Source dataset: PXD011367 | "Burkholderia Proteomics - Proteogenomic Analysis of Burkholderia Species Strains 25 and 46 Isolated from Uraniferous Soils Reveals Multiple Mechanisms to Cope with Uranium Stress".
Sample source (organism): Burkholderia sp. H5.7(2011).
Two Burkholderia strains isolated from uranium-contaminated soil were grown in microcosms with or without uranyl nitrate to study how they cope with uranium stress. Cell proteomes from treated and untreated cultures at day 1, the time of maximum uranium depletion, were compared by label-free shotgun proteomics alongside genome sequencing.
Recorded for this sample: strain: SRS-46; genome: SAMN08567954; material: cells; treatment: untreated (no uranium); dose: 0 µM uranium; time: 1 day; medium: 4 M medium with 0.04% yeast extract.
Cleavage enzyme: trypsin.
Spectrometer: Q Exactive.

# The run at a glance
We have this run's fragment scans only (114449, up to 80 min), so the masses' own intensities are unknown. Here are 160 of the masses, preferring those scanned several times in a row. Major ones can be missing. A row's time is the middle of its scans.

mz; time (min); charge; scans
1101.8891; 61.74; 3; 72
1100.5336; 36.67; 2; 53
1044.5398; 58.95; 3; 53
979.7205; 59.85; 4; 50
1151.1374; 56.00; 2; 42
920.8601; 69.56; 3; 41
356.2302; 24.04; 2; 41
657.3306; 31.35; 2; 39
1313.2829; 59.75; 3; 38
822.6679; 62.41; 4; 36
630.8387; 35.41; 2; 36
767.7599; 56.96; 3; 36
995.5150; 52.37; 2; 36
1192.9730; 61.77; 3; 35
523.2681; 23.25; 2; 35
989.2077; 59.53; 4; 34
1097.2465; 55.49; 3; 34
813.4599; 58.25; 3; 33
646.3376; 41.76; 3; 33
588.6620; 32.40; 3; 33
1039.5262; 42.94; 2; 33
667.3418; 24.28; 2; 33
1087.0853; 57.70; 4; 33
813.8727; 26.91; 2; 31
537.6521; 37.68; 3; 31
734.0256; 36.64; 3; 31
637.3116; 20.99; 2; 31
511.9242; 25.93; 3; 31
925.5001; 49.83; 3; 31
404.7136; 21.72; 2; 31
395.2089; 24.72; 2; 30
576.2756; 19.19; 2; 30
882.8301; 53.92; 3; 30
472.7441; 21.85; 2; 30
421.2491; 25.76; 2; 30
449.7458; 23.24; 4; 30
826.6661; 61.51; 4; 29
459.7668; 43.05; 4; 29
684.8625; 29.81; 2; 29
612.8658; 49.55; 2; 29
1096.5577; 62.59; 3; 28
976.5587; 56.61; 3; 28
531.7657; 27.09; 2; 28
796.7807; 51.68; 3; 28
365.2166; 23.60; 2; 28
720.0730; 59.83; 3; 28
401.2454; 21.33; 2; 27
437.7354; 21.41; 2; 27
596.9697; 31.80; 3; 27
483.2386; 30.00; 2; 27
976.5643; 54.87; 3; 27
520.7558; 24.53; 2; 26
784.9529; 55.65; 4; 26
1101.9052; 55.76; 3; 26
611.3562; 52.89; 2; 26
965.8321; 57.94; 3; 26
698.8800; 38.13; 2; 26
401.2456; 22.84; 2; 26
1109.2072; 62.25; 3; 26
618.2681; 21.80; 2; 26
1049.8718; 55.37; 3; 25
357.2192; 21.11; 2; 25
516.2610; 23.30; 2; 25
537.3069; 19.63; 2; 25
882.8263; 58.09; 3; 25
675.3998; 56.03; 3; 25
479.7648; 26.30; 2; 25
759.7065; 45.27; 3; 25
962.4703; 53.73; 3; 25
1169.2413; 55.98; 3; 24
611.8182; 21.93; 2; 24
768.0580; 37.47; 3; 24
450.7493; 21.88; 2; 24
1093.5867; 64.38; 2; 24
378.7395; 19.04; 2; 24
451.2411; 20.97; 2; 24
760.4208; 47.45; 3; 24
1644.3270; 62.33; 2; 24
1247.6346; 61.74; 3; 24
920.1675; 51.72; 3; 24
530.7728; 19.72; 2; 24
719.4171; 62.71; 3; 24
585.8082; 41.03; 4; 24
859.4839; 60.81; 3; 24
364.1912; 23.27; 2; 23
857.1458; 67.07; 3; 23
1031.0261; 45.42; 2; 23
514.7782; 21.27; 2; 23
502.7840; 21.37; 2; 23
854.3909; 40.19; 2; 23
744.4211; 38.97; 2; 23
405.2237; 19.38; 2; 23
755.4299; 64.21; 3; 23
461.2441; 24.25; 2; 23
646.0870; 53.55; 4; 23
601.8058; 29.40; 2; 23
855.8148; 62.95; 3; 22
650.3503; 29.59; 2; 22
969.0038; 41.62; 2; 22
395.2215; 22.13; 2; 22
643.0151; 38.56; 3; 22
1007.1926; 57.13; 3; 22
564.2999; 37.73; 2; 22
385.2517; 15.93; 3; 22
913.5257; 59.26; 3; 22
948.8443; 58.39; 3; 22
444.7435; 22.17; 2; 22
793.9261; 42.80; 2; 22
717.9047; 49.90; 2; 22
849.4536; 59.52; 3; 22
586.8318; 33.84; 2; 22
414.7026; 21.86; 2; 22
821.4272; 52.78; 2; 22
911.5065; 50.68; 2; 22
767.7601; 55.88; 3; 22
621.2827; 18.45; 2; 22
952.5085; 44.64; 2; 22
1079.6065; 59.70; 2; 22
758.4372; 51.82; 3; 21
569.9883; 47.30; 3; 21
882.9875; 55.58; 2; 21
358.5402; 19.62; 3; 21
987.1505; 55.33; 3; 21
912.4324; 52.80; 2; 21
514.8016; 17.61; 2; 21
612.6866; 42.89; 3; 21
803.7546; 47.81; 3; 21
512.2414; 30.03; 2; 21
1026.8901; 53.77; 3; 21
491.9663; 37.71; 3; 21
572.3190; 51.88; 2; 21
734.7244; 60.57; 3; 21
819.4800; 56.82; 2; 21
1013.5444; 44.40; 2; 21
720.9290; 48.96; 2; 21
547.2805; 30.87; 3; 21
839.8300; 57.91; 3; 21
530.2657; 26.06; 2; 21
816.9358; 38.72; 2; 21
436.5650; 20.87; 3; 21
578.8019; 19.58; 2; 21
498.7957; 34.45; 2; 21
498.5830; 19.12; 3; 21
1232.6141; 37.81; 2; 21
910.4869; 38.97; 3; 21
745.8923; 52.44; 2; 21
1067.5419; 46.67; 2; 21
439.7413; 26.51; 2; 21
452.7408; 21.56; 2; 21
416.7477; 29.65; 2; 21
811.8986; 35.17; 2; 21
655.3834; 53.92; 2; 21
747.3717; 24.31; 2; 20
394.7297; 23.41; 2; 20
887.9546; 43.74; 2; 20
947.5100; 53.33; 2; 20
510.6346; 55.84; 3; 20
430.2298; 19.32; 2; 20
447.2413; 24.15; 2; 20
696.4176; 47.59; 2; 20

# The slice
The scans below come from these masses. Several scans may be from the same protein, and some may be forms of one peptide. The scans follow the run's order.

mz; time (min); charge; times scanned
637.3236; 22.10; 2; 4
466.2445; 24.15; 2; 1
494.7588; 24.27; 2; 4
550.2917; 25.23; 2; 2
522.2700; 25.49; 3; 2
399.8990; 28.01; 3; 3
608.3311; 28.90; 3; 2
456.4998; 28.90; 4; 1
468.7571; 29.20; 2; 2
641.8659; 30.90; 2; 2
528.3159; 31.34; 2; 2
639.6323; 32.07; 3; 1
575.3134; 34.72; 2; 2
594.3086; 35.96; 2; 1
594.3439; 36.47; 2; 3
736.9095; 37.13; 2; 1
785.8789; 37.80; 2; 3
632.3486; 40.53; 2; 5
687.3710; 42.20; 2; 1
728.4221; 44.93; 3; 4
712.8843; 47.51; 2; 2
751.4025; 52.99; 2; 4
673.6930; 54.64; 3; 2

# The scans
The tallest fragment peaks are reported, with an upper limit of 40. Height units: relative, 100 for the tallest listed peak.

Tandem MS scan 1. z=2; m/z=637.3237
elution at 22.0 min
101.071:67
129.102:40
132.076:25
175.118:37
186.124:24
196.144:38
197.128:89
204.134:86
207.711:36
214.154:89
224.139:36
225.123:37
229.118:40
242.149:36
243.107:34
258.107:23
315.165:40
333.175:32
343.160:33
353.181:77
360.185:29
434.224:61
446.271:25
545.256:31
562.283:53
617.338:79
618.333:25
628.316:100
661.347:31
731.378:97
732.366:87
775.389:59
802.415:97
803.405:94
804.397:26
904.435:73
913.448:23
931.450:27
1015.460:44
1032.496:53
Fragment ions: [(628.316, "precursor-H2O^2"), (214.154, "a2"), (204.134, "y2"), (353.181, "b3-NH3"), (904.435, "y8"), (101.071, "a1"), (434.224, "y4"), (775.389, "y7"), (1032.496, "y9"), (562.283, "y5"), (1015.460, "y9-NH3"), (315.165, "y3-H2O"), (129.102, "y1-H2O"), (225.123, "b2-NH3"), (224.139, "b2-H2O"), (242.149, "b2"), (343.160, "int(ENV)"), (333.175, "y3"), (661.347, "y6"), (545.256, "y5-NH3"), (186.124, "y2-H2O"), (258.107, "int(QE)")]
Putative IDs:
1. QLQENVQTEGK - 99%
Source protein: Chromosome partition protein Smc (smc_1, A0AAE8NAQ1, Burkholderia cepacia)

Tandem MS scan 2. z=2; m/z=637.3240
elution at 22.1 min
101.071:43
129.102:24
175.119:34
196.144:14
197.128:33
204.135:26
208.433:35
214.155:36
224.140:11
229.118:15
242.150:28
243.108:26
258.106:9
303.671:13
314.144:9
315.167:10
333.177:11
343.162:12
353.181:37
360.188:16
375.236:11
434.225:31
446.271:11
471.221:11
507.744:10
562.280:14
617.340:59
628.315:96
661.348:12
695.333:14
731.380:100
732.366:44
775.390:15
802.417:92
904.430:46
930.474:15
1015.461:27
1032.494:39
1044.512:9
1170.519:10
Same precursor as scan 1 and at about the same time. Shared peaks include that scan's y2, y3, y4, y5, y6, y7, y8 and y9.
Fragment ions: [(628.315, "precursor-H2O^2"), (904.430, "y8"), (101.071, "a1"), (1032.494, "y9"), (353.181, "b3-NH3"), (214.155, "a2"), (434.225, "y4"), (242.150, "b2"), (1015.461, "y9-NH3"), (204.135, "y2"), (129.102, "y1-H2O"), (775.390, "y7"), (695.333, "b6-NH3"), (562.280, "y5"), (661.348, "y6"), (343.162, "int(ENV)"), (224.140, "b2-H2O"), (471.221, "int(QENV)"), (333.177, "y3"), (507.744, "y9-H2O^2"), (315.167, "y3-H2O"), (258.106, "int(QE)")]
Putative IDs:
1. QLQENVQTEGK - 99%
Source protein: Chromosome partition protein Smc (smc_1, A0AAE8NAQ1, Burkholderia cepacia)

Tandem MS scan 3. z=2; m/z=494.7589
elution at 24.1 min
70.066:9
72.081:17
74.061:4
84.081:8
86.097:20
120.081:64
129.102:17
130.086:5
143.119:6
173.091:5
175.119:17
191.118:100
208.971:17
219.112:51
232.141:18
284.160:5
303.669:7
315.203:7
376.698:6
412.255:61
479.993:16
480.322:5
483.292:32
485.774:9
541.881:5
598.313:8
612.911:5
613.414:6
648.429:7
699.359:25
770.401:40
Fragment ions: [(191.118, "a2"), (120.081, "Imm-F"), (412.255, "y4"), (219.112, "b2"), (770.401, "y8"), (483.292, "y5"), (699.359, "y7"), (129.102, "y1-H2O"), (70.066, "Imm-P"), (598.313, "y6"), (84.081, "Imm-K-NH3"), (315.203, "y3"), (376.698, "y8-H2O^2"), (173.091, "int(AT)"), (130.086, "y1-NH3"), (74.061, "Imm-T")]
Putative IDs:
1. AFATDAPPAK - 99%
Source protein: Chromosome partition protein Smc (smc_1, A0AAE8NAQ1, Burkholderia cepacia)

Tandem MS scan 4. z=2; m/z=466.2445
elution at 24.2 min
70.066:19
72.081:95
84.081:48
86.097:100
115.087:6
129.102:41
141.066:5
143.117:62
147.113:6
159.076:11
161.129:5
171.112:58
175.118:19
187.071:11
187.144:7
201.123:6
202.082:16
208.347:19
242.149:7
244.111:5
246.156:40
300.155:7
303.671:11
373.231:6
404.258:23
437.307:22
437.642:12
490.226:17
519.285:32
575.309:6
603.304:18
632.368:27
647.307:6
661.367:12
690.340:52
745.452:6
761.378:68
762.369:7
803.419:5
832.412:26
Fragment ions: [(86.097, "Imm-L/I"), (72.081, "Imm-V"), (761.378, "y7"), (143.117, "a2"), (171.112, "b2"), (690.340, "y6"), (246.156, "y2"), (832.412, "y8"), (175.118, "y1"), (603.304, "y5"), (490.226, "y4"), (187.071, "int(DA)"), (159.076, "int(AS)"), (242.149, "b3"), (201.123, "int(SL)"), (141.066, "int(AS-H2O)")]
Putative IDs:
1. VAASLEDAR - 99%
Source protein: a variant or close relative of Chromosome partition protein Smc (smc_1, A0AAE8NAQ1, Burkholderia cepacia)

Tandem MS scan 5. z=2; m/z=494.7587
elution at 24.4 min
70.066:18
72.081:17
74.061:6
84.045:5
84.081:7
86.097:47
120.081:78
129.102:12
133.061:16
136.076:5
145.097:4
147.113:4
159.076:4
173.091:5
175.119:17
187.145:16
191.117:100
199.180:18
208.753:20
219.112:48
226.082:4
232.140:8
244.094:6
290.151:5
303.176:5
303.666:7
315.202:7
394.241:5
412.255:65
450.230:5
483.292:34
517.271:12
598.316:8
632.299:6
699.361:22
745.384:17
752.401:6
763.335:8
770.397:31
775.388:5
The same precursor as scan 3 and at about the same time. Recurring here: scan 3's b2, y3, y4, y5, y6, y7 and y8.
Fragment ions: [(191.117, "a2"), (120.081, "Imm-F"), (412.255, "y4"), (219.112, "b2"), (483.292, "y5"), (770.397, "y8"), (699.361, "y7"), (70.066, "Imm-P"), (129.102, "y1-H2O"), (598.316, "y6"), (84.081, "Imm-K-NH3"), (315.202, "y3"), (74.061, "Imm-T"), (290.151, "b3"), (173.091, "int(AT)"), (450.230, "y9-H2O^2"), (145.097, "int(AT-CO)"), (147.113, "y1")]
Putative IDs:
1. AFATDAPPAK - 99%
Source protein: Chromosome partition protein Smc (smc_1, A0AAE8NAQ1, Burkholderia cepacia)

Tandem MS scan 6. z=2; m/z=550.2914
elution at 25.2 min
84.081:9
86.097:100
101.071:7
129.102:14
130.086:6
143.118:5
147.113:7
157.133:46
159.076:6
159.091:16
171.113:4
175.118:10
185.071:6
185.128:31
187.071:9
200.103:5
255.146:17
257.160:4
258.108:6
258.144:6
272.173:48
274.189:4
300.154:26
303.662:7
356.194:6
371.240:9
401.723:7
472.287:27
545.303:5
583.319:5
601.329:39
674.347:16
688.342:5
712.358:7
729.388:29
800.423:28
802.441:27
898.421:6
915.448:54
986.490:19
Fragment ions: [(86.097, "Imm-L/I"), (915.448, "y8"), (272.173, "y2"), (157.133, "a2"), (601.329, "y5"), (185.128, "b2"), (729.388, "y6"), (800.423, "y7"), (472.287, "y4"), (300.154, "b3"), (986.490, "y9"), (255.146, "y2-NH3"), (175.118, "y1"), (187.071, "int(AD)"), (371.240, "y3"), (101.071, "Imm-Q"), (712.358, "y6-NH3"), (159.076, "int(AD-CO)"), (356.194, "y6-H2O^2"), (898.421, "y8-NH3"), (258.108, "int(QE)"), (583.319, "y5-H2O"), (200.103, "int(AQ)")]
Putative IDs:
1. LADAQETVPR - 99%
Source protein: Chromosome partition protein Smc (smc_1, A0AAE8NAQ1, Burkholderia cepacia)

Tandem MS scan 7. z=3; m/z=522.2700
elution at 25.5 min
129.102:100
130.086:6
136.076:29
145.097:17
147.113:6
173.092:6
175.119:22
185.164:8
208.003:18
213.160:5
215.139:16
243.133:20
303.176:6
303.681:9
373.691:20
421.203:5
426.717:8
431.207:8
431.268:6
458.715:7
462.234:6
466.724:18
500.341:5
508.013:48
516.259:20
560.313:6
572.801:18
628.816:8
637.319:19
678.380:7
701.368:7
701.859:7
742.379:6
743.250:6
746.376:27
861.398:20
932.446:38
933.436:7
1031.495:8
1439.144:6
Fragment ions: [(932.446, "y8"), (136.076, "Imm-Y"), (746.376, "y6"), (175.119, "y1"), (373.691, "y6^2"), (243.133, "int(EL)"), (861.398, "y7"), (516.259, "y9^2"), (637.319, "y11^2"), (466.724, "y8^2"), (572.801, "y10^2"), (215.139, "int(EL-CO)"), (1031.495, "y9"), (628.816, "y11-NH3^2"), (431.207, "y7^2"), (185.164, "int(LV-CO)"), (701.368, "y12^2"), (560.313, "y4"), (431.268, "y3"), (303.176, "y2"), (213.160, "int(LV)"), (421.203, "b3")]
Putative IDs:
1. YKELVADGEEKQR - 99%
Source protein: Chromosome partition protein Smc (smc_1, A0AAE8NAQ1, Burkholderia cepacia)

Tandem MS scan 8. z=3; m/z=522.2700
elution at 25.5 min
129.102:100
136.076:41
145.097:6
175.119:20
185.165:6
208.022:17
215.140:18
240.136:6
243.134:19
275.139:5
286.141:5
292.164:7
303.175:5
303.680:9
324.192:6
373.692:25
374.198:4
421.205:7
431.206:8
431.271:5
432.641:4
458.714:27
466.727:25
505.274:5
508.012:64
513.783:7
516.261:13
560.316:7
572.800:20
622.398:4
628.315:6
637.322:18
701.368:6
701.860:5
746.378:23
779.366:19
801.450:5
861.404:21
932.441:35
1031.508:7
The same precursor as scan 7 and at about the same time. Shared peaks include scan 7's y7^2, y8, y8^2, y9, y9^2, y10^2, y11^2 and y12^2.
Fragment ions: [(136.076, "Imm-Y"), (932.441, "y8"), (466.727, "y8^2"), (373.692, "y6^2"), (746.378, "y6"), (861.404, "y7"), (572.800, "y10^2"), (175.119, "y1"), (243.134, "int(EL)"), (637.322, "y11^2"), (215.140, "int(EL-CO)"), (516.261, "y9^2"), (431.206, "y7^2"), (1031.508, "y9"), (560.316, "y4"), (421.205, "b3"), (292.164, "b2"), (628.315, "y11-H2O^2"), (701.368, "y12^2"), (286.141, "int(VAD)"), (431.271, "y3"), (275.139, "b2-NH3"), (303.175, "y2")]
Putative IDs:
1. YKELVADGEEKQR - 99%
Source protein: Chromosome partition protein Smc (smc_1, A0AAE8NAQ1, Burkholderia cepacia)

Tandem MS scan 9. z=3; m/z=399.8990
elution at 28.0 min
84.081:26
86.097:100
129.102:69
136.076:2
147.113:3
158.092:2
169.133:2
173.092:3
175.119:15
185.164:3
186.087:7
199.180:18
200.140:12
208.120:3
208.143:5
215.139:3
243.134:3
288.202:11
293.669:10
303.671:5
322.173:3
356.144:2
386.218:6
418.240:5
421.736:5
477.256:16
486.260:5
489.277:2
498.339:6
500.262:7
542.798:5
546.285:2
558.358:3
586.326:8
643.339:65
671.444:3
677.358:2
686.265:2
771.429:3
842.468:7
Fragment ions: [(86.097, "Imm-L/I"), (643.339, "y5"), (84.081, "Imm-K-NH3"), (199.180, "a2"), (477.256, "y8-H2O^2"), (175.119, "y1"), (200.140, "int(AK)"), (288.202, "y2"), (842.468, "y7"), (386.218, "y6^2"), (542.798, "y9^2"), (421.736, "y7^2"), (486.260, "y8^2"), (243.134, "int(IE)"), (771.429, "y6"), (322.173, "y5^2"), (215.139, "int(IE-CO)"), (158.092, "y1-NH3"), (546.285, "y4"), (356.144, "int(PEE)")]
Putative IDs:
1. LIEAKPEELR - 50%
2. IIEAKPEELR - 50%
The I/L forms fit the peaks equally well.
Source protein: Chromosome partition protein Smc (smc_1, A0AAE8NAQ1, Burkholderia cepacia)

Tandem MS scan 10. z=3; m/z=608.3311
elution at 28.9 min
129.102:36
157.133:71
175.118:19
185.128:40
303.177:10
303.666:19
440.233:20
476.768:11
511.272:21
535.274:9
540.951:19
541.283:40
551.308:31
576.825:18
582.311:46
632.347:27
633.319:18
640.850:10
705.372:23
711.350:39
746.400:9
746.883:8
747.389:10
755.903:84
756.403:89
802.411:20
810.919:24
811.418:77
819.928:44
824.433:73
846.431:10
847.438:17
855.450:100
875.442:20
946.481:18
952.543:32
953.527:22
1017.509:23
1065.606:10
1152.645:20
Fragment ions: [(855.450, "y15^2"), (756.403, "y13^2+i"), (755.903, "y13^2"), (811.418, "y14-NH3^2"), (824.433, "y7"), (157.133, "a2"), (582.311, "y5"), (819.928, "y14^2"), (185.128, "b2"), (711.350, "y6"), (952.543, "y8"), (632.347, "y11-NH3^2"), (810.919, "y14-H2O^2"), (705.372, "y12^2"), (511.272, "y4"), (440.233, "y3"), (1152.645, "y10"), (175.118, "y1"), (576.825, "y10^2"), (476.768, "y8^2"), (1065.606, "y9"), (846.431, "y15-H2O^2"), (640.850, "y11^2"), (747.389, "y13-NH3^2"), (303.177, "y2"), (746.883, "y13-H2O^2")]
Putative IDs:
1. IAQTEQSLKLEAAHQR - 99%
Source protein: Chromosome partition protein Smc (smc_1, A0AAE8NAQ1, Burkholderia cepacia)

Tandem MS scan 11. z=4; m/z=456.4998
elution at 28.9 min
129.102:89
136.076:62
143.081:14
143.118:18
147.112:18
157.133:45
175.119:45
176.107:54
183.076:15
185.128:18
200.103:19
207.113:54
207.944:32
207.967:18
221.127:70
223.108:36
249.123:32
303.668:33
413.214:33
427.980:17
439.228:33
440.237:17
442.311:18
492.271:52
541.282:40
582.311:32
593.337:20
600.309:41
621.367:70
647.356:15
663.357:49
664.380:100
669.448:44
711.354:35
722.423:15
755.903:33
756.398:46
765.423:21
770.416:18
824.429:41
Same neutral mass as scan 10, in a different charge state and at about the same time. Recurring here: that scan's b2, y1, y3, y5, y6 and y13^2.
Fragment ions: [(756.398, "y13^2+i"), (175.119, "y1"), (157.133, "a2"), (711.354, "y6"), (755.903, "y13^2"), (582.311, "y5"), (185.128, "b2"), (440.237, "y3")]
Putative IDs:
1. IAQTEQSLKLEAAHQR - 90%
Source protein: Chromosome partition protein Smc (smc_1, A0AAE8NAQ1, Burkholderia cepacia)

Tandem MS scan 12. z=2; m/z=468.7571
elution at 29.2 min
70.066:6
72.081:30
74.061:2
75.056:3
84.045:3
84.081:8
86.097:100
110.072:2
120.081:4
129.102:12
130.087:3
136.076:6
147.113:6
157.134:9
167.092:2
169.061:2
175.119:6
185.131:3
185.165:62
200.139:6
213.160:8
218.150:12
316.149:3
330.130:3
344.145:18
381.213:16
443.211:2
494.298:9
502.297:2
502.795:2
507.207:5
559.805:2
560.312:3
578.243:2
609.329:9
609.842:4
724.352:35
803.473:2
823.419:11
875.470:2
Fragment ions: [(86.097, "Imm-L/I"), (185.165, "a2"), (724.352, "y6"), (72.081, "Imm-V"), (344.145, "int(DDI)"), (381.213, "y3"), (218.150, "y2"), (129.102, "y1-H2O"), (823.419, "y7"), (494.298, "y4"), (609.329, "y5"), (213.160, "b2"), (84.081, "Imm-K-NH3"), (136.076, "Imm-Y"), (200.139, "y2-H2O"), (147.113, "y1"), (507.207, "int(DDIY)"), (130.087, "y1-NH3"), (330.130, "int(VDD)"), (443.211, "b4")]
Putative IDs:
1. LVDDIYAK - 99%
Source protein: Nitrate ABC transporter ATP-binding protein (WJ53_04855, A0AB73G5F6, Burkholderia ubonensis)

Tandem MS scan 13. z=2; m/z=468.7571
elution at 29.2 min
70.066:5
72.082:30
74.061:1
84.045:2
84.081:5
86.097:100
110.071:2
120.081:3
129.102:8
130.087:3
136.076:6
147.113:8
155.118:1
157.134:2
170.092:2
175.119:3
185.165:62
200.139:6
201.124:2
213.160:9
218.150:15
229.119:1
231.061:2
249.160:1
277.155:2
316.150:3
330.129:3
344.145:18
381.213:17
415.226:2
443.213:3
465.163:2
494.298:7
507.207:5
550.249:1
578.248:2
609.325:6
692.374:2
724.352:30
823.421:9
Same precursor as scan 12 and at about the same time. The peaks in common include scan 12's b4, y1, y2, y3, y4, y5, y6 and y7.
Fragment ions: [(86.097, "Imm-L/I"), (185.165, "a2"), (72.082, "Imm-V"), (724.352, "y6"), (344.145, "int(DDI)"), (381.213, "y3"), (218.150, "y2"), (213.160, "b2"), (823.421, "y7"), (147.113, "y1"), (129.102, "y1-H2O"), (494.298, "y4"), (200.139, "y2-H2O"), (136.076, "Imm-Y"), (609.325, "y5"), (507.207, "int(DDIY)"), (84.081, "Imm-K-NH3"), (330.129, "int(VDD)"), (130.087, "y1-NH3"), (443.213, "b4"), (231.061, "int(DD)"), (201.124, "y2-NH3"), (277.155, "int(IY)"), (249.160, "int(IY-CO)"), (229.119, "int(DI)")]
Putative IDs:
1. LVDDIYAK - 99%
Source protein: Nitrate ABC transporter ATP-binding protein (WJ53_04855, A0AB73G5F6, Burkholderia ubonensis)

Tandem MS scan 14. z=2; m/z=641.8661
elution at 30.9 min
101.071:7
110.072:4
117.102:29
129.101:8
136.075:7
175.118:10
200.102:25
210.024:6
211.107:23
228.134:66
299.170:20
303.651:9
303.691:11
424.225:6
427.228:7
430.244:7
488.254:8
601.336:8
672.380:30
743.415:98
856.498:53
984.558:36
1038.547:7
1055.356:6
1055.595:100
Fragment ions: [(1055.595, "y10"), (743.415, "y7"), (228.134, "b2"), (856.498, "y8"), (984.558, "y9"), (672.380, "y6"), (200.102, "int(QA)"), (211.107, "b2-NH3"), (299.170, "b3"), (175.118, "y1"), (488.254, "y4"), (601.336, "y5"), (101.071, "Imm-Q"), (427.228, "b4")]
Putative IDs:
1. VQAQIAALNAQR - 99%
Source protein: Chromosome partition protein Smc (smc_1, A0AAE8NAQ1, Burkholderia cepacia)

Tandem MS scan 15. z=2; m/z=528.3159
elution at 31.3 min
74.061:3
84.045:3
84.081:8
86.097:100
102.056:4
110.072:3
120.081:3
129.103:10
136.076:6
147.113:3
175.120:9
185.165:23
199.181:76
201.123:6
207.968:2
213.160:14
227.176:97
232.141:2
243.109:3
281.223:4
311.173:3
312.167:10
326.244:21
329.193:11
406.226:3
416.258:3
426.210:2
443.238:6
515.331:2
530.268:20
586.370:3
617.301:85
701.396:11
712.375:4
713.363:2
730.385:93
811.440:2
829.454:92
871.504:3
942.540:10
Fragment ions: [(86.097, "Imm-L/I"), (227.176, "b2"), (730.385, "y7"), (829.454, "y8"), (617.301, "y6"), (199.181, "a2"), (185.165, "int(LV-CO)"), (326.244, "b3"), (530.268, "y5"), (213.160, "int(LV)"), (329.193, "y3"), (942.540, "y9"), (312.167, "y3-NH3"), (175.120, "y1"), (201.123, "int(LS)"), (443.238, "y4"), (712.375, "y7-H2O"), (406.226, "y8-H2O^2"), (811.440, "y8-H2O"), (232.141, "y2"), (426.210, "y4-NH3"), (713.363, "y7-NH3")]
Putative IDs:
1. ILVLSSNPGR - 99%
Source protein: Nitrate ABC transporter ATP-binding protein (WJ53_04855, A0AB73G5F6, Burkholderia ubonensis)

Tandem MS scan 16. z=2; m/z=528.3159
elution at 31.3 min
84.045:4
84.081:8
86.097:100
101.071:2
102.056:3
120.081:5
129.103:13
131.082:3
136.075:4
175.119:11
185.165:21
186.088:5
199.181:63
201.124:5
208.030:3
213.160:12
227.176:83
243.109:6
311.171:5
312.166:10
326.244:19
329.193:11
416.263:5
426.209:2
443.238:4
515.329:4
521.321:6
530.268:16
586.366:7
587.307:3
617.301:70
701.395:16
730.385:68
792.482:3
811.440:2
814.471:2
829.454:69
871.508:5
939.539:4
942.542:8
The same precursor as scan 15 and at about the same time. The peaks in common include that scan's y1, y3, y4, y5, y6, y7, y8 and y9.
Fragment ions: [(86.097, "Imm-L/I"), (227.176, "b2"), (617.301, "y6"), (829.454, "y8"), (730.385, "y7"), (199.181, "a2"), (185.165, "int(LV-CO)"), (326.244, "b3"), (530.268, "y5"), (213.160, "int(LV)"), (329.193, "y3"), (175.119, "y1"), (312.166, "y3-NH3"), (942.542, "y9"), (201.124, "int(LS)"), (443.238, "y4"), (811.440, "y8-H2O"), (426.209, "y4-NH3")]
Putative IDs:
1. ILVLSSNPGR - 99%
Source protein: Nitrate ABC transporter ATP-binding protein (WJ53_04855, A0AB73G5F6, Burkholderia ubonensis)

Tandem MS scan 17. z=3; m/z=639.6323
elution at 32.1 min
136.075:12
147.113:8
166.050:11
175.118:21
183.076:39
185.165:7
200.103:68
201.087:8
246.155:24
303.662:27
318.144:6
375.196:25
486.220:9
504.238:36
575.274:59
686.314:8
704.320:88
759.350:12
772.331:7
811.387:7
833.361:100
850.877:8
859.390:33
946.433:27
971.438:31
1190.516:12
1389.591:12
Fragment ions: [(833.361, "y7"), (704.320, "y6"), (200.103, "b2"), (575.274, "y5"), (183.076, "b2-NH3"), (504.238, "y4"), (859.390, "y15^2"), (971.438, "b9"), (946.433, "y8"), (375.196, "y3"), (246.155, "y2"), (175.118, "y1"), (759.350, "y13^2"), (1389.591, "y12"), (1190.516, "y10"), (486.220, "b9^2"), (850.877, "y15-NH3^2"), (201.087, "int(AE)"), (686.314, "y6-H2O")]
Putative IDs:
1. AQAEKAQDELEEAEEAR - 99%
Source protein: Chromosome partition protein Smc (smc_1, A0AAE8NAQ1, Burkholderia cepacia)

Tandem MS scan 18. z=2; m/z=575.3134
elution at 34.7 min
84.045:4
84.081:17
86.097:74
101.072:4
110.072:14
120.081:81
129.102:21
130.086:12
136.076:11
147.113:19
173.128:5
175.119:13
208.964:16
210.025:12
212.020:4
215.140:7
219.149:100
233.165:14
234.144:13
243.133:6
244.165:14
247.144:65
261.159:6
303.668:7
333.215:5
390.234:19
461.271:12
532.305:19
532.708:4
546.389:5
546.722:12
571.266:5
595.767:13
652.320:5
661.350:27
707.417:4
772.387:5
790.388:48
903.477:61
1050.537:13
Fragment ions: [(219.149, "a2"), (120.081, "Imm-F"), (86.097, "Imm-L/I"), (247.144, "b2"), (903.477, "y9"), (790.388, "y8"), (661.350, "y7"), (129.102, "y1-H2O"), (532.305, "y6"), (147.113, "y1"), (390.234, "y4"), (84.081, "Imm-K-NH3"), (233.165, "int(FL-CO)"), (1050.537, "y10"), (234.144, "y2"), (461.271, "y5"), (130.086, "y1-NH3"), (215.140, "int(LE-CO)"), (243.133, "int(LE)"), (261.159, "int(FL)"), (772.387, "y8-H2O"), (333.215, "y3"), (84.045, "Imm-E-H2O")]
Putative IDs:
1. VFLEEAAGVSK - 99%
Source protein: Chromosome partition protein Smc (smc_1, A0AAE8NAQ1, Burkholderia cepacia)

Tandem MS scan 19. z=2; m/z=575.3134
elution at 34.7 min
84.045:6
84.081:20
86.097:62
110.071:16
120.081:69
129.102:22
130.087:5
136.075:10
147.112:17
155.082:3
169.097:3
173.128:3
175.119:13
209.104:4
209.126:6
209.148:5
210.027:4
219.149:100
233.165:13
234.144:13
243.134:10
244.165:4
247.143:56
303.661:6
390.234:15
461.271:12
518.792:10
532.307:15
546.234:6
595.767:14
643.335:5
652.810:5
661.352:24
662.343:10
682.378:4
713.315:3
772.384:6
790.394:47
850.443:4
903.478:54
Same precursor as scan 18 and at about the same time. The peaks in common include that scan's y1, y2, y4, y5, y6, y7, y8 and y9.
Fragment ions: [(219.149, "a2"), (120.081, "Imm-F"), (86.097, "Imm-L/I"), (247.143, "b2"), (903.478, "y9"), (790.394, "y8"), (661.352, "y7"), (129.102, "y1-H2O"), (84.081, "Imm-K-NH3"), (147.112, "y1"), (390.234, "y4"), (532.307, "y6"), (234.144, "y2"), (461.271, "y5"), (243.134, "int(LE)"), (772.384, "y8-H2O"), (84.045, "Imm-E-H2O"), (130.087, "y1-NH3"), (643.335, "y7-H2O")]
Putative IDs:
1. VFLEEAAGVSK - 99%
Source protein: Chromosome partition protein Smc (smc_1, A0AAE8NAQ1, Burkholderia cepacia)

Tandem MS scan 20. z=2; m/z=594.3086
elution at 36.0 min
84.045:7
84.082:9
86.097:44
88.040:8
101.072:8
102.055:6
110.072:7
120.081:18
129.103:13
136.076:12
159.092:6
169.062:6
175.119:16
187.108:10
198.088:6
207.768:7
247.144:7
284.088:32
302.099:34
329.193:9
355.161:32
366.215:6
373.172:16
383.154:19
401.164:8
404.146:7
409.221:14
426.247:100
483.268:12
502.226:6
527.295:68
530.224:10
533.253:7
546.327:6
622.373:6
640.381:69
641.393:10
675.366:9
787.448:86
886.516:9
Fragment ions: [(426.247, "y4"), (787.448, "y7"), (640.381, "y6"), (527.295, "y5"), (86.097, "Imm-L/I"), (302.099, "b3"), (284.088, "b3-H2O"), (383.154, "b4-H2O"), (120.081, "Imm-F"), (373.172, "a4"), (175.119, "y1"), (409.221, "y4-NH3"), (530.224, "b5-H2O"), (886.516, "y8"), (329.193, "y3"), (401.164, "b4"), (88.040, "Imm-D"), (84.045, "Imm-E-H2O"), (247.144, "int(VF)"), (622.373, "y6-H2O"), (169.062, "b2-H2O"), (102.055, "a1")]
Putative IDs:
1. EGDVFLTPPGR - 99%
Source protein: Nitrate ABC transporter ATP-binding protein (WJ53_04855, A0AB73G5F6, Burkholderia ubonensis)

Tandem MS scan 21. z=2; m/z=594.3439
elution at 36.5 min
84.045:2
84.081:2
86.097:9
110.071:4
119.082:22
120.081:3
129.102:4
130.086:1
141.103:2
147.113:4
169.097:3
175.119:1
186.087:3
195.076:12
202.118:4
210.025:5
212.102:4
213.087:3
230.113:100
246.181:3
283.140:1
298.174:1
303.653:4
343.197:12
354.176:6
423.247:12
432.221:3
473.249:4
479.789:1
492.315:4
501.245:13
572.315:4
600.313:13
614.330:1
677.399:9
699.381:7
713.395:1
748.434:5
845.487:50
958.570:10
Fragment ions: [(230.113, "b2"), (845.487, "y9"), (501.245, "int(PAGGAF)"), (343.197, "b3"), (423.247, "y9^2"), (958.570, "y10"), (86.097, "Imm-L/I"), (677.399, "y7"), (354.176, "int(PAGGA)"), (748.434, "y8"), (147.113, "y1"), (202.118, "a2"), (492.315, "y4"), (212.102, "b2-H2O"), (129.102, "y1-H2O"), (186.087, "int(AGG)"), (213.087, "b2-NH3"), (120.081, "Imm-F"), (169.097, "int(PA)"), (246.181, "y2"), (141.103, "int(PA-CO)"), (84.081, "Imm-K-NH3"), (84.045, "Imm-Q-NH3"), (283.140, "int(PAGG)"), (130.086, "y1-NH3"), (479.789, "y10^2")]
Putative IDs:
1. TQLPAGGAFVVK - 99%
Source protein: Chromosome partition protein Smc (smc_1, A0AAE8NAQ1, Burkholderia cepacia)

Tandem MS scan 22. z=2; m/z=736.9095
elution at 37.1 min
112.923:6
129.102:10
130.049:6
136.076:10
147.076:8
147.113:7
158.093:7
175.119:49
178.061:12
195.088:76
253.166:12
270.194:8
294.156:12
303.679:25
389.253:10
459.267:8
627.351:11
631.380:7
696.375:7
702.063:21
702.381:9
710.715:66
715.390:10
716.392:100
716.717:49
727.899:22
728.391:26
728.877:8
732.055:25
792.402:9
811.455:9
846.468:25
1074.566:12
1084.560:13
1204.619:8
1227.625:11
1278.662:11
Fragment ions: [(175.119, "y1"), (728.391, "precursor-NH3^2"), (846.468, "y7"), (727.899, "precursor-H2O^2"), (1084.560, "b9"), (253.166, "b2-NH3"), (1074.566, "y9"), (627.351, "b5"), (389.253, "y3"), (270.194, "b2"), (158.093, "y1-NH3"), (631.380, "y5"), (696.375, "b6-H2O")]
Putative IDs:
1. LREVESQLETLR - 99%
Source protein: a variant or close relative of Chromosome partition protein Smc (smc_1, A0AAE8NAQ1, Burkholderia cepacia)

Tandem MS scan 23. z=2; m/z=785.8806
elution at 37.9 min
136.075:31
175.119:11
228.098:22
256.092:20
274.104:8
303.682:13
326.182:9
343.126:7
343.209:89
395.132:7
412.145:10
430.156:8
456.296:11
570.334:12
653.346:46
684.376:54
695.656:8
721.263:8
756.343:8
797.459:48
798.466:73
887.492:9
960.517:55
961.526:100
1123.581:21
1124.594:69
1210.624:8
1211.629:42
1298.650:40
Fragment ions: [(343.209, "y3"), (960.517, "y8"), (684.376, "y6"), (797.459, "y7"), (136.075, "Imm-Y"), (1123.581, "y9"), (256.092, "b3-H2O"), (570.334, "y5"), (456.296, "y4"), (175.119, "y1"), (326.182, "y3-NH3"), (430.156, "b5-H2O"), (274.104, "b3"), (1210.624, "y10"), (343.126, "b4-H2O")]
Putative IDs:
1. DGTSSYYINNLPAR - 99%
Source protein: Chromosome partition protein Smc (smc_1, A0AAE8NAQ1, Burkholderia cepacia)

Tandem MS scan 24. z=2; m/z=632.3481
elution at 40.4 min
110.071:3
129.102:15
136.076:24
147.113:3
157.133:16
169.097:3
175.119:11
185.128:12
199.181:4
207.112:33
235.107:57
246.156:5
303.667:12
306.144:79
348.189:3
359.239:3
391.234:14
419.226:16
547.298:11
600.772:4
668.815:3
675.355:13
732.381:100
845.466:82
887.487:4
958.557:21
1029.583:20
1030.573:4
Fragment ions: [(732.381, "y7"), (845.466, "y8"), (306.144, "b3"), (235.107, "b2"), (207.112, "a2"), (136.076, "Imm-Y"), (958.557, "y9"), (1029.583, "y10"), (419.226, "b4"), (157.133, "int(AI-CO)"), (391.234, "a4"), (675.355, "y6"), (185.128, "int(AI)"), (547.298, "y5"), (175.119, "y1"), (246.156, "y2"), (348.189, "int(YAI)"), (359.239, "y3")]
Putative IDs:
1. AYAIIGQGMIAR - 99%
Source protein: Chromosome partition protein Smc (smc_1, A0AAE8NAQ1, Burkholderia cepacia)

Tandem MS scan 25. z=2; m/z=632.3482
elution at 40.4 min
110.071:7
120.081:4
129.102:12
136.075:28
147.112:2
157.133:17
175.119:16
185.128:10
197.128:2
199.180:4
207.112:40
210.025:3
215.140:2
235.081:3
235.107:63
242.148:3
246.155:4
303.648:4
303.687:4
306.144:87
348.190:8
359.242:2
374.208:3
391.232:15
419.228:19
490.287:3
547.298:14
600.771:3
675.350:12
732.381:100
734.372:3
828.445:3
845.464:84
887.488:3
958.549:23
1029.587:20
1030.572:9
Same precursor as scan 24 and at about the same time. Shared peaks include that scan's y1, y2, y3, y5, y7, y8, y9 and y10.
Fragment ions: [(732.381, "y7"), (306.144, "b3"), (845.464, "y8"), (235.107, "b2"), (207.112, "a2"), (136.075, "Imm-Y"), (958.549, "y9"), (1029.587, "y10"), (419.228, "b4"), (157.133, "int(AI-CO)"), (175.119, "y1"), (391.232, "a4"), (547.298, "y5"), (185.128, "int(AI)"), (348.190, "int(YAI)"), (246.155, "y2"), (828.445, "y8-NH3"), (359.242, "y3")]
Putative IDs:
1. AYAIIGQGMIAR - 99%
Source protein: Chromosome partition protein Smc (smc_1, A0AAE8NAQ1, Burkholderia cepacia)

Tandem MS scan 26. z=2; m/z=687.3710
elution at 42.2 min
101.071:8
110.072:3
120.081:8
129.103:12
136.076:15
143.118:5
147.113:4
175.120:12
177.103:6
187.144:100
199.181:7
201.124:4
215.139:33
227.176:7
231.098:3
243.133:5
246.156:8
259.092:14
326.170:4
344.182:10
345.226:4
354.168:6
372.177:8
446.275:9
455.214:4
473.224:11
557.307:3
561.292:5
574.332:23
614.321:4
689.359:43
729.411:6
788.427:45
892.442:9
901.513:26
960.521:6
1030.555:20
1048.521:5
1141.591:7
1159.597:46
Fragment ions: [(187.144, "a2"), (1159.597, "y10"), (788.427, "y7"), (689.359, "y6"), (215.139, "b2"), (901.513, "y8"), (574.332, "y5"), (1030.555, "y9"), (259.092, "int(EE)"), (175.120, "y1"), (473.224, "b4"), (344.182, "b3"), (446.275, "y4"), (101.071, "Imm-Q"), (246.156, "y2"), (372.177, "int(IEE)"), (1141.591, "y10-H2O"), (354.168, "int(IEE-H2O)"), (243.133, "int(IE)"), (326.170, "b3-H2O"), (455.214, "b4-H2O"), (345.226, "y3"), (201.124, "int(TV)"), (557.307, "y5-NH3"), (231.098, "int(EE-CO)")]
Putative IDs:
1. TIEELVDQTVAR - 99%
Source protein: Flavin prenyltransferase UbiX (ubiX, A0AA40RA61, Burkholderia ubonensis)

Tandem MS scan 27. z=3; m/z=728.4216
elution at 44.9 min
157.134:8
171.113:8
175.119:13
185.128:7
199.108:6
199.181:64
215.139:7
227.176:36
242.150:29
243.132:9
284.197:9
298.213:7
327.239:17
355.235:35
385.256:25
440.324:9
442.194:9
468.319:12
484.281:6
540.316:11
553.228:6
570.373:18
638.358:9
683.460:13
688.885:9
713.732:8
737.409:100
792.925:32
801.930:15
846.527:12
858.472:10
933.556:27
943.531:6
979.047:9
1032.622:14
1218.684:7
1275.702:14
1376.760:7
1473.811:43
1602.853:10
Fragment ions: [(737.409, "y14^2"), (199.181, "a2"), (1473.811, "y14"), (227.176, "b2"), (355.235, "b4"), (792.925, "y15-H2O^2"), (242.150, "int(IAG)"), (933.556, "y8"), (385.256, "y3"), (570.373, "y5"), (327.239, "a4"), (801.930, "y15^2"), (1275.702, "y12"), (1032.622, "y9"), (683.460, "y6"), (175.119, "y1"), (468.319, "b5"), (846.527, "y7"), (858.472, "y16^2"), (1602.853, "y15"), (979.047, "y19^2"), (638.358, "y12^2"), (688.885, "y13^2"), (440.324, "a5"), (442.194, "int(PTGGE)"), (284.197, "int(GLI)"), (171.113, "int(GL)"), (157.134, "int(IA-CO)"), (298.213, "b3"), (1218.684, "y11"), (1376.760, "y13"), (185.128, "int(IA)"), (943.531, "y18^2"), (199.108, "int(PT)")]
Putative IDs:
1. IIAGLIEPTGGEVSYLGKPLR - 99%
Source protein: Nitrate ABC transporter ATP-binding protein (WJ53_04855, A0AB73G5F6, Burkholderia ubonensis)

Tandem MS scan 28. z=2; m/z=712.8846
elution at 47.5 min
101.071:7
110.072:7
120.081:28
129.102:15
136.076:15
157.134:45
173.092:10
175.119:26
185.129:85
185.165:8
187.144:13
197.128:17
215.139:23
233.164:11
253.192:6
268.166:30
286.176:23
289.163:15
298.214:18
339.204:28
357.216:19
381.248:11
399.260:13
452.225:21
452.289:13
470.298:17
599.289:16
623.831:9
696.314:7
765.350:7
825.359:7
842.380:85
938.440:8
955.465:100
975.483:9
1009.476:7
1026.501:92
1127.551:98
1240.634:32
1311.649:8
Fragment ions: [(955.465, "y7"), (1127.551, "y9"), (1026.501, "y8"), (185.129, "b2"), (842.380, "y6"), (157.134, "a2"), (1240.634, "y10"), (268.166, "int(ALT-H2O)"), (120.081, "Imm-F"), (175.119, "y1"), (215.139, "int(LT)"), (286.176, "int(ALT)"), (452.225, "y3"), (357.216, "int(ALTA)"), (298.214, "b3"), (470.298, "b5"), (197.128, "int(LT-H2O)"), (599.289, "y4"), (289.163, "y2"), (136.076, "Imm-Y"), (399.260, "b4"), (187.144, "int(LT-CO)"), (452.289, "b5-H2O"), (381.248, "b4-H2O"), (173.092, "int(TA)"), (938.440, "y7-NH3"), (696.314, "y5-NH3"), (825.359, "y6-NH3"), (1009.476, "y8-NH3")]
Putative IDs:
1. LALTALENFYNR - 99%
Source protein: PhoH-like protein (WK67_17770, A0AAW3NR75, Burkholderia ubonensis)

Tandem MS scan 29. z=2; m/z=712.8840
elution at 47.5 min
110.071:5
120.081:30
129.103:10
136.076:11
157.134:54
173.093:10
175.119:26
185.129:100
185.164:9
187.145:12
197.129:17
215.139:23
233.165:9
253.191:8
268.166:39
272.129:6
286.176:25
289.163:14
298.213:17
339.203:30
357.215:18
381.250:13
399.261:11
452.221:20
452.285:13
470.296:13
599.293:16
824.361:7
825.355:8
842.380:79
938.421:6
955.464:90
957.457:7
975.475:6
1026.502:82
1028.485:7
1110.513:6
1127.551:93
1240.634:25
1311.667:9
Same precursor as scan 28 and at about the same time. Recurring here: that scan's y2, y3, y4, y6, y7, y8, y9 and y10.
Fragment ions: [(185.129, "b2"), (1127.551, "y9"), (955.464, "y7"), (1026.502, "y8"), (842.380, "y6"), (157.134, "a2"), (268.166, "int(ALT-H2O)"), (120.081, "Imm-F"), (175.119, "y1"), (1240.634, "y10"), (286.176, "int(ALT)"), (215.139, "int(LT)"), (452.221, "y3"), (357.215, "int(ALTA)"), (298.213, "b3"), (197.129, "int(LT-H2O)"), (599.293, "y4"), (289.163, "y2"), (381.250, "b4-H2O"), (470.296, "b5"), (452.285, "b5-H2O"), (187.145, "int(LT-CO)"), (136.076, "Imm-Y"), (399.261, "b4"), (173.093, "int(TA)"), (1311.667, "y11"), (825.355, "y6-NH3"), (1110.513, "y9-NH3")]
Putative IDs:
1. LALTALENFYNR - 99%
Source protein: PhoH-like protein (WK67_17770, A0AAW3NR75, Burkholderia ubonensis)

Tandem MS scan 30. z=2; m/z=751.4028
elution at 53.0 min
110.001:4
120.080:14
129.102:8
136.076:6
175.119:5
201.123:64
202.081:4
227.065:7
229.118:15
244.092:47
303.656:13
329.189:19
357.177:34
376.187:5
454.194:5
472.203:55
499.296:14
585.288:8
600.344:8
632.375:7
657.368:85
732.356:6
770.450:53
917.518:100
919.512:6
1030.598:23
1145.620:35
Fragment ions: [(917.518, "y9"), (657.368, "y7"), (201.123, "a2"), (472.203, "b4"), (770.450, "y8"), (244.092, "int(QD)"), (1145.620, "y11"), (357.177, "b3"), (1030.598, "y10"), (329.189, "y3"), (229.118, "b2"), (120.080, "Imm-F"), (499.296, "y5"), (585.288, "b5"), (600.344, "y6"), (732.356, "b6"), (175.119, "y1"), (376.187, "int(DIF)"), (454.194, "b4-H2O")]
Putative IDs:
1. DIQDIFLGTGLGPR - 99%
Source protein: Chromosome partition protein Smc (smc_1, A0AAE8NAQ1, Burkholderia cepacia)

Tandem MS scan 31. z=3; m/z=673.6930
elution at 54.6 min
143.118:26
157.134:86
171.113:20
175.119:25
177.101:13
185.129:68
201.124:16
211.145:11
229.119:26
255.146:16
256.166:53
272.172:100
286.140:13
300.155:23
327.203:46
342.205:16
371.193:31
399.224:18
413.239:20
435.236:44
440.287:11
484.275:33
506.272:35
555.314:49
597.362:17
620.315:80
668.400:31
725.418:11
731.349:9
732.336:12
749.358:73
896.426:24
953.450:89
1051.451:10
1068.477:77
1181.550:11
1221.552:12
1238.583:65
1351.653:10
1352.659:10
Fragment ions: [(272.172, "y2"), (953.450, "y8"), (157.134, "a2"), (620.315, "y5"), (1068.477, "y9"), (749.358, "y6"), (185.129, "b2"), (1238.583, "y11"), (256.166, "b3"), (555.314, "b6"), (327.203, "b4"), (435.236, "y3"), (506.272, "y4"), (668.400, "b7"), (371.193, "int(AAID)"), (143.118, "int(IG-CO)"), (229.119, "int(ID)"), (175.119, "y1"), (896.426, "y7"), (300.155, "int(AID)"), (171.113, "int(IG)"), (413.239, "int(AIDL)"), (399.224, "int(DLIG)"), (201.124, "int(ID-CO)"), (342.205, "int(IDL)"), (255.146, "y2-NH3"), (286.140, "int(GLD)"), (1221.552, "y11-NH3"), (732.336, "y6-NH3"), (440.287, "b5"), (1181.550, "y10"), (1352.659, "y12+i"), (1351.653, "y12"), (1051.451, "y9-NH3"), (731.349, "y6-H2O")]
Putative IDs:
1. ALAAIDLIGLDGFENAYPR - 99%
Source protein: Nitrate ABC transporter ATP-binding protein (WJ53_04855, A0AB73G5F6, Burkholderia ubonensis)

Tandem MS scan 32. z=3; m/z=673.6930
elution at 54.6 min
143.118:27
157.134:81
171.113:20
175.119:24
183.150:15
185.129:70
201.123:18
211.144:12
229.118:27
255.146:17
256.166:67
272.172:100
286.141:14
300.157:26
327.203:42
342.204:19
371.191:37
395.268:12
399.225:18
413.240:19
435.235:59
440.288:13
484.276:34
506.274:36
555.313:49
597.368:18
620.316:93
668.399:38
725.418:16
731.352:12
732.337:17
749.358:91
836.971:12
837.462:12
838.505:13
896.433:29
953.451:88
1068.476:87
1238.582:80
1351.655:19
The same precursor as scan 31 and at about the same time. Shared peaks include scan 31's y4, y5, y6, y7, y8, y9, y11 and y12.
Fragment ions: [(272.172, "y2"), (620.316, "y5"), (749.358, "y6"), (953.451, "y8"), (1068.476, "y9"), (157.134, "a2"), (1238.582, "y11"), (185.129, "b2"), (256.166, "b3"), (435.235, "y3"), (555.313, "b6"), (327.203, "b4"), (668.399, "b7"), (371.191, "int(AAID)"), (506.274, "y4"), (896.433, "y7"), (143.118, "int(IG-CO)"), (229.118, "int(ID)"), (300.157, "int(AID)"), (175.119, "y1"), (171.113, "int(IG)"), (342.204, "int(IDL)"), (413.240, "int(AIDL)"), (1351.655, "y12"), (201.123, "int(ID-CO)"), (399.225, "int(DLIG)"), (255.146, "y2-NH3"), (732.337, "y6-NH3"), (286.141, "int(GLD)"), (440.288, "b5"), (838.505, "b9"), (731.352, "y6-H2O")]
Putative IDs:
1. ALAAIDLIGLDGFENAYPR - 99%
Source protein: Nitrate ABC transporter ATP-binding protein (WJ53_04855, A0AB73G5F6, Burkholderia ubonensis)

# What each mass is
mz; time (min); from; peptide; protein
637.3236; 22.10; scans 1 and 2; QLQENVQTEGK; Chromosome partition protein Smc (A0AAE8NAQ1)
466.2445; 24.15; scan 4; VAASLEDAR; a variant or close relative of Chromosome partition protein Smc (A0AAE8NAQ1)
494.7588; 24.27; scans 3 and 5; AFATDAPPAK; Chromosome partition protein Smc (A0AAE8NAQ1)
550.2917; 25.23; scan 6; LADAQETVPR; Chromosome partition protein Smc (A0AAE8NAQ1)
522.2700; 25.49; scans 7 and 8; YKELVADGEEKQR; Chromosome partition protein Smc (A0AAE8NAQ1)
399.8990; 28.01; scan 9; LIEAKPEELR (I or L uncertain); Chromosome partition protein Smc (A0AAE8NAQ1)
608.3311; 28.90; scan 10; IAQTEQSLKLEAAHQR; Chromosome partition protein Smc (A0AAE8NAQ1)
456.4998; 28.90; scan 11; IAQTEQSLKLEAAHQR; Chromosome partition protein Smc (A0AAE8NAQ1)
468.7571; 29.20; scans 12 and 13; LVDDIYAK; Nitrate ABC transporter ATP-binding protein (A0AB73G5F6)
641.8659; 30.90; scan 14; VQAQIAALNAQR; Chromosome partition protein Smc (A0AAE8NAQ1)
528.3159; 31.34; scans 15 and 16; ILVLSSNPGR; Nitrate ABC transporter ATP-binding protein (A0AB73G5F6)
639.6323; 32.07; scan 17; AQAEKAQDELEEAEEAR; Chromosome partition protein Smc (A0AAE8NAQ1)
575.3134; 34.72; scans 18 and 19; VFLEEAAGVSK; Chromosome partition protein Smc (A0AAE8NAQ1)
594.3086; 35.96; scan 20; EGDVFLTPPGR; Nitrate ABC transporter ATP-binding protein (A0AB73G5F6)
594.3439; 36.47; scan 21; TQLPAGGAFVVK; Chromosome partition protein Smc (A0AAE8NAQ1)
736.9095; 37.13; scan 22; LREVESQLETLR; a variant or close relative of Chromosome partition protein Smc (A0AAE8NAQ1)
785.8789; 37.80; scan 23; DGTSSYYINNLPAR; Chromosome partition protein Smc (A0AAE8NAQ1)
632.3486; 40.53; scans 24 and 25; AYAIIGQGMIAR; Chromosome partition protein Smc (A0AAE8NAQ1)
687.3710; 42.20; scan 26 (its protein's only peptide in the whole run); TIEELVDQTVAR; ubiX (rests on one peptide)
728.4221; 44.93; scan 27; IIAGLIEPTGGEVSYLGKPLR; Nitrate ABC transporter ATP-binding protein (A0AB73G5F6)
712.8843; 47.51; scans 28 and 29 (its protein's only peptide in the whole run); LALTALENFYNR; PhoH-like protein (A0AAW3NR75) (rests on one peptide)
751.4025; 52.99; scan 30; DIQDIFLGTGLGPR; Chromosome partition protein Smc (A0AAE8NAQ1)
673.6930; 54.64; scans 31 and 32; ALAAIDLIGLDGFENAYPR; Nitrate ABC transporter ATP-binding protein (A0AB73G5F6)

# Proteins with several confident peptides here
- Scans 1, 2, 3, 4, 5, 6, 7, 8, 9, 10, 11, 14, 17, 18, 19, 21, 22, 23, 24, 25 and 30: 15 peptides of Chromosome partition protein Smc (smc_1, A0AAE8NAQ1, Burkholderia cepacia) or of its close relatives.
- Scans 12, 13, 15, 16, 20, 27, 31 and 32: 5 peptides of Nitrate ABC transporter ATP-binding protein (WJ53_04855, A0AB73G5F6, Burkholderia ubonensis). These scans cover residues 73-93, 136-154, 229-238, 261-268 and 345-355 of its 446 residues.